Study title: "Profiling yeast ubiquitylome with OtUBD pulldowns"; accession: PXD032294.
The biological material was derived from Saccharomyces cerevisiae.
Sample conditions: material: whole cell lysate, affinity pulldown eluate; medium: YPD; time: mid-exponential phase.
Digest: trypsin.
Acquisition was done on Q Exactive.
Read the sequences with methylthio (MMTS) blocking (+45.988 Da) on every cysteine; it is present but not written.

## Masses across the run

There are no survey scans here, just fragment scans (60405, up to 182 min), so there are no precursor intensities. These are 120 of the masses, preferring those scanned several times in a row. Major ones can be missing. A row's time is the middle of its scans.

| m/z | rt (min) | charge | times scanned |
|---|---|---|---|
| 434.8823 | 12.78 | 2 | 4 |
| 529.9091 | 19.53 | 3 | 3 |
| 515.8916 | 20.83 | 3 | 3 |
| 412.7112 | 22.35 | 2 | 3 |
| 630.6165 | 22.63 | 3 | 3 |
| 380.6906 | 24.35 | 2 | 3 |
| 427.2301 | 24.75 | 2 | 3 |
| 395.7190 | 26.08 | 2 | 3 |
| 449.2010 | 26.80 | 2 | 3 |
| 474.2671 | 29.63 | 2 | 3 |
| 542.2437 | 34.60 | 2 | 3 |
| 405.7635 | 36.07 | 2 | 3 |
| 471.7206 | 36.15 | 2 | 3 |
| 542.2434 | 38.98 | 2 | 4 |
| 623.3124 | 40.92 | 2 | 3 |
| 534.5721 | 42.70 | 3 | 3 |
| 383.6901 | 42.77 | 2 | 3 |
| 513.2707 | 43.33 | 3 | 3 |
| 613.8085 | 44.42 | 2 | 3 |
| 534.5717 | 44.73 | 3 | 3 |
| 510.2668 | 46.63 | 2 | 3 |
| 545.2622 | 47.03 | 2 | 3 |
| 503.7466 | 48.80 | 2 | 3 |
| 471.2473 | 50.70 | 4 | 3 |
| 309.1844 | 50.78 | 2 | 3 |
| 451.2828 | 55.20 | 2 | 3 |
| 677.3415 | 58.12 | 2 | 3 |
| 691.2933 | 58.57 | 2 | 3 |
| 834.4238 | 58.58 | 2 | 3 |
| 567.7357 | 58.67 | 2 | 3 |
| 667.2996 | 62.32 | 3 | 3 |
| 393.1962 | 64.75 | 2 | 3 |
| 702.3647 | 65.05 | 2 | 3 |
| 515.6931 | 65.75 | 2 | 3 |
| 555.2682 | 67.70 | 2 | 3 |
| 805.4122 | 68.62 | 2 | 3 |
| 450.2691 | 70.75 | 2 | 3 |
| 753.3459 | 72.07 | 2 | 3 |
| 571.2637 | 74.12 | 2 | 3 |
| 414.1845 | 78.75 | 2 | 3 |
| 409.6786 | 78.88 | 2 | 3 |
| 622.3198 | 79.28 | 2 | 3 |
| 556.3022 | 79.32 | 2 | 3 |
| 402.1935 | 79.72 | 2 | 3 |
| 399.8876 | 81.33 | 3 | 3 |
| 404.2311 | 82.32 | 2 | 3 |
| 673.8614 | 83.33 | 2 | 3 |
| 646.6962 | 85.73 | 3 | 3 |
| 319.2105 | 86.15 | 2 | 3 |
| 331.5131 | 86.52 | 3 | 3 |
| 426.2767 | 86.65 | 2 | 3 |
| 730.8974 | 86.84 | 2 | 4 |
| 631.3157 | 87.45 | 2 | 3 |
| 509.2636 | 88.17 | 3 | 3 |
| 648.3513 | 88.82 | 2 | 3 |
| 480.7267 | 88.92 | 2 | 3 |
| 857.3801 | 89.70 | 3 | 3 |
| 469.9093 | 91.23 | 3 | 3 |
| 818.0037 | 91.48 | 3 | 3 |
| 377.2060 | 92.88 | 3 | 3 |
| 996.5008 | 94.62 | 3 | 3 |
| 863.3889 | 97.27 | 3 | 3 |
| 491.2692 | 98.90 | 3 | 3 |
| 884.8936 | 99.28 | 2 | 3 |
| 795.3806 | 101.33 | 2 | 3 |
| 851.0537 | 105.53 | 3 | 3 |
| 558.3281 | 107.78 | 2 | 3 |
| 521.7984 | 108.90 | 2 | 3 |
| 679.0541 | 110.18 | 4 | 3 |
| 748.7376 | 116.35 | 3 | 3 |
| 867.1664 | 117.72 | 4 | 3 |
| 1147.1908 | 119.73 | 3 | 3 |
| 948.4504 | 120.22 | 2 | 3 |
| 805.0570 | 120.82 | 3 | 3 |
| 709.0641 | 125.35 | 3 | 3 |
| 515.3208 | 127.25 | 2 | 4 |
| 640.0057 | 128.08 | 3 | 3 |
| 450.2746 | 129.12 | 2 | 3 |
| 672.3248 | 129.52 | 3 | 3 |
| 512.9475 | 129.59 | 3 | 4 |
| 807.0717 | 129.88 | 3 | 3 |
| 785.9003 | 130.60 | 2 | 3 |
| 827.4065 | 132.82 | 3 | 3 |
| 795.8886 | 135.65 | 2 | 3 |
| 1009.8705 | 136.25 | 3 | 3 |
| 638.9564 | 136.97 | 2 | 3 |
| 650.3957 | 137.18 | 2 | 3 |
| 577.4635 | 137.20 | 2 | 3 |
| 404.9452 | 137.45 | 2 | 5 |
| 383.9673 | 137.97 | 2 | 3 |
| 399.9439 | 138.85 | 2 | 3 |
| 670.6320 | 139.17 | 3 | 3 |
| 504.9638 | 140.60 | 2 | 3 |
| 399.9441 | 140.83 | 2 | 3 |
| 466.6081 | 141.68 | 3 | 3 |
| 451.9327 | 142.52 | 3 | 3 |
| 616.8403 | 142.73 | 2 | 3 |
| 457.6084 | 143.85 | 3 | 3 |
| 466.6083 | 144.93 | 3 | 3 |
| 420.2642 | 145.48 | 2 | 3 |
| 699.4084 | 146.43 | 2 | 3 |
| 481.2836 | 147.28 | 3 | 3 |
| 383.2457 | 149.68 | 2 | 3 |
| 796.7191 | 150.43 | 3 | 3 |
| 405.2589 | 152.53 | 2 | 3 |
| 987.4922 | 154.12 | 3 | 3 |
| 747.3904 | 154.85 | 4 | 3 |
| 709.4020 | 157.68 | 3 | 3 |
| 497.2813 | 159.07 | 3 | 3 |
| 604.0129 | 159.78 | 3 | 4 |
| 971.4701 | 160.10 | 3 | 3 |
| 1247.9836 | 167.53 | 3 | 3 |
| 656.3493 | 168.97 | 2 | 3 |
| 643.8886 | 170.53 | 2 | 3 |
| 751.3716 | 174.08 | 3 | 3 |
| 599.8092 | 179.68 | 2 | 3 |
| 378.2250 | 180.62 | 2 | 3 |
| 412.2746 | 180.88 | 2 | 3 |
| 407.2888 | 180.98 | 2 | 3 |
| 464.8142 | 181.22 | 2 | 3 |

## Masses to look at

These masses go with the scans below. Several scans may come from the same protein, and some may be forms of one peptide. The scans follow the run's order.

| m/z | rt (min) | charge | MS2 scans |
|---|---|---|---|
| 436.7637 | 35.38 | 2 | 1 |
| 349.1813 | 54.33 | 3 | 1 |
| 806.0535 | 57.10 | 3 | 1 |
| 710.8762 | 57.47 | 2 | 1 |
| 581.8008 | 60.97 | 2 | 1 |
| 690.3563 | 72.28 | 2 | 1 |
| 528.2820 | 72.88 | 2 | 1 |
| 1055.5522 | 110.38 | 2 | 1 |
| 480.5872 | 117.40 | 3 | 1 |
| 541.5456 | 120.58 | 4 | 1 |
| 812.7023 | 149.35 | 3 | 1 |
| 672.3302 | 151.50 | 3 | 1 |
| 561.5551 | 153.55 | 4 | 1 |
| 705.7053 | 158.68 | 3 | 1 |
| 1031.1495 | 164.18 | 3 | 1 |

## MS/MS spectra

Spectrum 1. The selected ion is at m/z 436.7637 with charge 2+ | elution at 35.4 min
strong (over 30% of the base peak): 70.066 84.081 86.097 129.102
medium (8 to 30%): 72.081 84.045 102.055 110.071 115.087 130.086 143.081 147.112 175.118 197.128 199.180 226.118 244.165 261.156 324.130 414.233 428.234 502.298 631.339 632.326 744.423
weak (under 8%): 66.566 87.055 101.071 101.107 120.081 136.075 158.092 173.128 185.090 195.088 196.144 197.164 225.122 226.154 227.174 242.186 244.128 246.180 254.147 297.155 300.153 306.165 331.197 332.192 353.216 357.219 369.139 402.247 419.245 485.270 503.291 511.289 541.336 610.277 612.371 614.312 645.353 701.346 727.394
Interpretation: KLEGLANK, 99%
Protein: Protein transport protein SFT1 (SFT1, P43682)
Marked peaks: {"imm E-H2O": 84.045, "imm K-NH3": 84.081, "imm L/I": 86.097, "imm N": 87.055, "a1": 101.107, "imm E": 102.055, "y1-H2O": 129.102, "y1-NH3": 130.086, "y1": 147.112, "b2": 242.186, "y2-NH3": 244.128, "y2": 261.156, "internal-LEG": 300.153, "y3": 332.192, "b3-H2O": 353.216, "y5-NH3": 485.270, "y5": 502.298, "b5": 541.336, "b6": 612.371, "y6-NH3": 614.312, "y6": 631.339, "y7-NH3": 727.394, "y7": 744.423}

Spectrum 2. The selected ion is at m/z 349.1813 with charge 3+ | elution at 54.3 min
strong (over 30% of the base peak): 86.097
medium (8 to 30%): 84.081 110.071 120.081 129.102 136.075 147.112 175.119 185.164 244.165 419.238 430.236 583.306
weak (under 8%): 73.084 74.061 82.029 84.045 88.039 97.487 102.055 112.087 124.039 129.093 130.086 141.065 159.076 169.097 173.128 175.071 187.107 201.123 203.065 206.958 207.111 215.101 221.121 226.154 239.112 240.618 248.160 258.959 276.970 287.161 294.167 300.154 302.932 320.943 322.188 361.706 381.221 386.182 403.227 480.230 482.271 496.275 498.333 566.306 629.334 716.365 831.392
Interpretation: GEHRFPFR, 99%
Protein: pH-response regulator protein palF/RIM8 (RIM8, P53179)
Marked peaks: {"imm E-H2O": 84.045, "imm E": 102.055, "imm H": 110.071, "imm R-NH3": 112.087, "imm F": 120.081, "a2": 159.076, "y1": 175.119, "b4++": 240.618, "y6+++": 287.161, "y2": 322.188, "y5++": 361.706, "y3": 419.238, "y6++": 430.236, "b4": 480.230, "y4": 566.306}
Probably mixed in: LVDSFTHPK (3+), giving y1 147.112, y2 244.165, y3 381.221, y4 482.271, y5 629.334, y6 716.365, y7 831.392

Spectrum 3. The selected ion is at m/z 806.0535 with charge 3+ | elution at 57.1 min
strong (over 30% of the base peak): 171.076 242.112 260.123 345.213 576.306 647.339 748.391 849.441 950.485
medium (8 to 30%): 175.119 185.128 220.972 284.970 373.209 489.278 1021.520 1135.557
Interpretation: TSAITTESTNSSTNATTTASTNVR, 90%
Protein: Y' element ATP-dependent helicase protein 1 copy 5 (YRF1-5, P0CX21) (or a close relative)
Marked peaks: {"b2-H2O": 171.076, "y1": 175.119, "internal-AI": 185.128, "b3-H2O": 242.112, "b3": 260.123, "a4": 345.213, "b4": 373.209, "y4": 489.278, "y5": 576.306, "y6": 647.339, "y7": 748.391, "y8": 849.441, "y9": 950.485, "y10": 1021.520, "y11": 1135.557}

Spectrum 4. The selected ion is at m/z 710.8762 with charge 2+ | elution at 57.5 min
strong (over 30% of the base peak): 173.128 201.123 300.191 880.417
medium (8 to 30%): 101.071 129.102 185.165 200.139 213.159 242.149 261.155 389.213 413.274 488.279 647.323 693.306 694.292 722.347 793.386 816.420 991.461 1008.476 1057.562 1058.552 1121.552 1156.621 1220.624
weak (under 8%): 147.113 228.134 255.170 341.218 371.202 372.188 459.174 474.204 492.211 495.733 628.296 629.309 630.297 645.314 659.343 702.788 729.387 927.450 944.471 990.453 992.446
Interpretation: TVVLQSASM[Oxidation]VQNK, 99%
Protein: pH-response regulator protein palF/RIM8 (RIM8, P53179)
Marked peaks: {"imm Q": 101.071, "y1-H2O": 129.102, "y1": 147.113, "a2": 173.128, "internal-VL-CO": 185.165, "internal-VQ-CO": 200.139, "b2": 201.123, "internal-VL": 213.159, "internal-VQ": 228.134, "internal-LQ": 242.149, "y2": 261.155, "b3": 300.191, "internal-VLQ": 341.218, "y3-H2O": 371.202, "y3-NH3": 372.188, "y3": 389.213, "b4": 413.274, "y4": 488.279, "y9-H2O++": 495.733, "y6": 722.347, "y7-CH4SO": 729.387, "y7": 793.386, "y8-CH4SO": 816.420, "y8": 880.417, "y9-CH4SO": 944.471, "y9": 1008.476, "y10-CH4SO": 1057.562, "y10": 1121.552, "y11-CH4SO": 1156.621, "y11": 1220.624}

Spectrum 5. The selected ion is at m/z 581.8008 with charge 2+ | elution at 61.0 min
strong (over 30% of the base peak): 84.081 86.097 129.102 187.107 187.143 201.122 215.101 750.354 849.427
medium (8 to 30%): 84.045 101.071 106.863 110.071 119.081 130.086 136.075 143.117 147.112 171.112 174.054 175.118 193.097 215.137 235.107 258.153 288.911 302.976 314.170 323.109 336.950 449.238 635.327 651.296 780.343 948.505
Interpretation: DVVVDSVTGSGK, 99%
Protein: ATP-dependent rRNA helicase SPB4 (SPB4, P25808)
Marked peaks: {"imm K-NH3": 84.081, "y1-H2O": 129.102, "y1-NH3": 130.086, "y1": 147.112, "a2": 187.107, "b2": 215.101, "b3": 314.170, "y5": 449.238, "y7": 635.327, "y8": 750.354, "y9": 849.427, "y10": 948.505}

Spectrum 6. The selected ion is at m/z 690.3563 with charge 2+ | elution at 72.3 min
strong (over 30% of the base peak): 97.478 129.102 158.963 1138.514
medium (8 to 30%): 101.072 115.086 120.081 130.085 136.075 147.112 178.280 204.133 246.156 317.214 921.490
Interpretation: KILEEYDGDIGK, 90%
Protein: Glucose-signaling factor 2 (GSF2, Q04697)
Marked peaks: {"y1-H2O": 129.102, "y1-NH3": 130.085, "imm Y": 136.075, "y1": 147.112, "y2": 204.133, "y3": 317.214, "y10": 1138.514}

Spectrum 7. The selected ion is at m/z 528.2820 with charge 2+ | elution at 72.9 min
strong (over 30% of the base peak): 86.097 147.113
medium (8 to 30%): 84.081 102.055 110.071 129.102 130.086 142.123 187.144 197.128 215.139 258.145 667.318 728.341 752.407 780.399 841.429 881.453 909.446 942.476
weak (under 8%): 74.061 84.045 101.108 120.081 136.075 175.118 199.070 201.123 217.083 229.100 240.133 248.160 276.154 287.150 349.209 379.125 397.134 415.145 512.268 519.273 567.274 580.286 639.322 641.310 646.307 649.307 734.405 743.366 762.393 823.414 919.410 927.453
Interpretation: ITLSEYTTK, 99%
Protein: Dihydrosphingosine 1-phosphate phosphatase LCB3 (LCB3, P47013) (or a close relative)
Marked peaks: {"imm T": 74.061, "imm E-H2O": 84.045, "imm K-NH3": 84.081, "imm L/I": 86.097, "imm K": 101.108, "imm E": 102.055, "y1-H2O": 129.102, "y1-NH3": 130.086, "imm Y": 136.075, "y1": 147.113, "a2": 187.144, "b2-H2O": 197.128, "internal-SE-H2O": 199.070, "internal-LS": 201.123, "b2": 215.139, "internal-SE": 217.083, "y2": 248.160, "y3": 349.209, "y4": 512.268, "precursor-H2O++": 519.273, "y5": 641.310, "y6": 728.341, "y7-H2O": 823.414, "y7": 841.429, "a8": 881.453, "b8": 909.446, "y8": 942.476}

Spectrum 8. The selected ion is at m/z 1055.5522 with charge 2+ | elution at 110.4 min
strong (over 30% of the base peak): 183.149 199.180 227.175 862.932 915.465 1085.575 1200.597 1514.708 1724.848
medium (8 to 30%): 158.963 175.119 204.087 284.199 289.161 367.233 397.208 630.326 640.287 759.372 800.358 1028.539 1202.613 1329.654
Interpretation: IIGTPIGEQN[Deamidated]GLGVENNINR selected as M+1, 90%
Protein: pH-response regulator protein palF/RIM8 (RIM8, P53179)
Marked peaks: {"y1": 175.119, "a2": 199.180, "b2": 227.175, "b3": 284.199, "y2": 289.161, "b4-H2O": 367.233, "internal-PIGE": 397.208, "y5": 630.326, "y6": 759.372, "y16++": 862.932, "y8": 915.465, "y9": 1028.539, "y10": 1085.575, "y11": 1200.597, "y14": 1514.708, "y16": 1724.848}

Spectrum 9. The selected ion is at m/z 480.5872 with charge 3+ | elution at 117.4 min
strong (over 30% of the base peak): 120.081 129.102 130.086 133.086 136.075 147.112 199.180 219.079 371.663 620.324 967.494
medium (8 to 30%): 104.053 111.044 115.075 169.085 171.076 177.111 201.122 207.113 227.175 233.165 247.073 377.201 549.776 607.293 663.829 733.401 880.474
Interpretation: LLDMSFIKDTEK, 99%
Protein: ATP-dependent rRNA helicase SPB4 (SPB4, P25808)
Marked peaks: {"imm M": 104.053, "imm F": 120.081, "y1-H2O": 129.102, "y1-NH3": 130.086, "y1": 147.112, "a2": 199.180, "internal-MS": 219.079, "b2": 227.175, "internal-DM": 247.073, "y3": 377.201, "y9++": 549.776, "y10++": 607.293, "y5": 620.324, "y11++": 663.829, "y6": 733.401, "y7": 880.474}

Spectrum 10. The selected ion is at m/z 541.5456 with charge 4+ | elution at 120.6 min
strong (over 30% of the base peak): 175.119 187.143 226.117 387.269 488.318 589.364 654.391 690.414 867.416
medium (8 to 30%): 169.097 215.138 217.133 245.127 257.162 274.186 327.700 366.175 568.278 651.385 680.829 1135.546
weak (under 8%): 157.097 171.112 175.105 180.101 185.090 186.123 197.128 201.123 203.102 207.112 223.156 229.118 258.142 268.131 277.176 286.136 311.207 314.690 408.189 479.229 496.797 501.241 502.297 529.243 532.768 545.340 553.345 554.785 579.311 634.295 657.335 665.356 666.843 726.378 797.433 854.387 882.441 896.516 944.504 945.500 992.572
Interpretation: IDHYKPFYAPAGLTTTLVR, 99%
Protein: pH-response regulator protein palF/RIM8 (RIM8, P53179)
Marked peaks: {"internal-AP": 169.097, "internal-GL": 171.112, "internal-TT-CO": 175.105, "y1": 175.119, "internal-TT-H2O": 185.090, "internal-LT-CO": 187.143, "internal-LT-H2O": 197.128, "a2": 201.123, "internal-TT": 203.102, "internal-LT": 215.138, "internal-PF-CO": 217.133, "internal-PAG": 226.117, "b2": 229.118, "internal-PF": 245.127, "y2-NH3": 257.162, "y2": 274.186, "b3": 366.175, "y3": 387.269, "internal-PFY": 408.189, "internal-PFYA": 479.229, "y4": 488.318, "a4": 501.241, "b4": 529.243, "b8++": 532.768, "b9++": 568.278, "y5": 589.364, "b5": 657.335, "b12++": 680.829, "y6": 690.414, "b17++": 945.500, "b9": 1135.546}

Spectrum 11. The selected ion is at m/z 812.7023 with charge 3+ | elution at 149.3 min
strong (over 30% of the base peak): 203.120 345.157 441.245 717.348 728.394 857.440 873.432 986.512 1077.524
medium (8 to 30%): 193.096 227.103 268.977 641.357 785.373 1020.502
Interpretation: MVNPETLENDSEGYESSIFFK, 90%
Protein: pH-response regulator protein palF/RIM8 (RIM8, P53179)
Marked peaks: {"a2": 203.120, "internal-PE": 227.103, "b3": 345.157, "y3": 441.245, "y5": 641.357, "y6": 728.394, "b7": 785.373, "y7": 857.440, "y8": 1020.502, "y9": 1077.524}

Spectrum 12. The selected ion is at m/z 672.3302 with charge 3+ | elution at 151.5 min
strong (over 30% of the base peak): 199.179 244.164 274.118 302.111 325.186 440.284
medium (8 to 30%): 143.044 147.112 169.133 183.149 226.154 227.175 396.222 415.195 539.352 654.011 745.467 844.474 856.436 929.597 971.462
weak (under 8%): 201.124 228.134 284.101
Interpretation: DWLAPLNAYDSDDVPVPK, 90%
Protein: pH-response regulator protein palF/RIM8 (RIM8, P53179)
Marked peaks: {"y1": 147.112, "y2-H2O": 226.154, "internal-LN": 228.134, "y2": 244.164, "a2": 274.118, "b2-H2O": 284.101, "b2": 302.111, "internal-PLN": 325.186, "internal-APLN": 396.222, "b3": 415.195, "y4": 440.284, "y5": 539.352, "y8": 856.436, "y9": 971.462}

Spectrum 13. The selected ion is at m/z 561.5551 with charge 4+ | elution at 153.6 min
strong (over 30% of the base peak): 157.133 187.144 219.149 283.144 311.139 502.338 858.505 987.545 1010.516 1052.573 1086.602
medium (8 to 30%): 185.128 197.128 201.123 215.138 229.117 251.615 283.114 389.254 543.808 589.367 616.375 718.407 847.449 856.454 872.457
Interpretation: KFILSEEYFVELENNLKK, 99%
Protein: Glucose-signaling factor 2 (GSF2, Q04697)
Marked peaks: {"internal-LS": 201.123, "internal-VE": 229.117, "internal-YF-CO": 283.144, "internal-YF": 311.139, "b3": 389.254, "b4": 502.338, "y9++": 543.808, "b5": 589.367, "y5": 616.375, "b6": 718.407, "b7": 847.449, "y7": 858.505, "y8": 987.545, "b8": 1010.516, "y9": 1086.602}

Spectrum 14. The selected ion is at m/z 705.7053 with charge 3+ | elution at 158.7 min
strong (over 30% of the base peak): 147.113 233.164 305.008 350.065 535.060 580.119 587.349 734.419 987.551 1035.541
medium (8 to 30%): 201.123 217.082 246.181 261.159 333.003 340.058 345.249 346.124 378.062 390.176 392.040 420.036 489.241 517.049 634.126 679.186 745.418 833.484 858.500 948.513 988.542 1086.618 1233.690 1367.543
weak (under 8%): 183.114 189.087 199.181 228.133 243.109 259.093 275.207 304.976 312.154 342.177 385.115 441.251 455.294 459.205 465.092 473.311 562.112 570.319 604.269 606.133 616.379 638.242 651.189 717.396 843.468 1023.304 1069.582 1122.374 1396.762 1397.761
Against scan 13, this peptide measures about 128.10 Da lighter. Recurring here: that scan's y5, y7, y8 and y9. Moved by the same mass: scan 13's b3 to 261.159 (b2 here).
Interpretation: FILSEEYFVELENNLKK, 99%
Protein: Glucose-signaling factor 2 (GSF2, Q04697)
Marked peaks: {"y1": 147.113, "a2": 233.164, "b2": 261.159, "y2": 275.207, "internal-NNL": 342.177, "internal-SEE": 346.124, "internal-LSEE": 459.205, "y5": 616.379, "y6": 745.418, "y7": 858.500, "y8": 987.551, "y9-NH3": 1069.582, "y9": 1086.618, "y10": 1233.690, "y11": 1396.762, "y11 isotope": 1397.761}

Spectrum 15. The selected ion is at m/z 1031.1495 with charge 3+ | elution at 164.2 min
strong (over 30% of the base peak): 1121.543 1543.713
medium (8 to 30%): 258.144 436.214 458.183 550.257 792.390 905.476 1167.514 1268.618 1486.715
Interpretation: AVSDSSVINQMTDSLGSMFTDIK[GG]NSSSR, 40%; alternatively something unlisted, 60%
Protein: Protein transport protein SFT1 (SFT1, P43682), if the peptide is right
Marked peaks: {"b3": 258.144, "y4": 436.214, "y5": 550.257, "y6": 792.390, "y7": 905.476, "y9": 1121.543, "y10": 1268.618, "y13": 1543.713}

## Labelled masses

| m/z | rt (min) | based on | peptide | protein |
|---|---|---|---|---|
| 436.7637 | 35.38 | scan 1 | KLEGLANK | SFT1 |
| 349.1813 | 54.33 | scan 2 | GEHRFPFR | RIM8 |
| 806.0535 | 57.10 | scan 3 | TSAITTESTNSSTNATTTASTNVR | YRF1-5 (or a close relative) |
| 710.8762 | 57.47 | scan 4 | TVVLQSASM[Oxidation]VQNK | RIM8 |
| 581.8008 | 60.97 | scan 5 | DVVVDSVTGSGK | SPB4 |
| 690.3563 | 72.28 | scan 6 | KILEEYDGDIGK | GSF2 |
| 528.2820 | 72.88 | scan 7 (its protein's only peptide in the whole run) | ITLSEYTTK | LCB3 (or a close relative) (rests on one peptide) |
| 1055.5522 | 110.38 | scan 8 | IIGTPIGEQN[Deamidated]GLGVENNINR selected as M+1 | RIM8 |
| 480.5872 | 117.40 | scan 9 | LLDMSFIKDTEK | SPB4 |
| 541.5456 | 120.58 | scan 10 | IDHYKPFYAPAGLTTTLVR | RIM8 |
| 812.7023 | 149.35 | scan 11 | MVNPETLENDSEGYESSIFFK | RIM8 |
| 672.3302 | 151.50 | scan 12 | DWLAPLNAYDSDDVPVPK | RIM8 |
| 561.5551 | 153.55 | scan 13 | KFILSEEYFVELENNLKK | GSF2 |
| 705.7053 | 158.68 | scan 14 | FILSEEYFVELENNLKK | GSF2 |
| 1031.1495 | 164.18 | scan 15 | AVSDSSVINQMTDSLGSMFTDIK[GG]NSSSR (only a guess) | SFT1, if the peptide is right |

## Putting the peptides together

- Scans 2, 4, 8, 10, 11 and 12: 6 peptides of pH-response regulator protein palF/RIM8 (RIM8, P53179). These scans cover residues 137-144, 210-222, 286-304, 388-407, 415-435 and 490-507 of its 542 residues.
- Scans 5 and 9: 2 peptides of ATP-dependent rRNA helicase SPB4 (SPB4, P25808). These scans cover residues 46-57 and 177-188 of its 606 residues.
- Scans 6, 13 and 14: 3 peptides of Glucose-signaling factor 2 (GSF2, Q04697). These scans cover residues 320-348 of its 403 residues.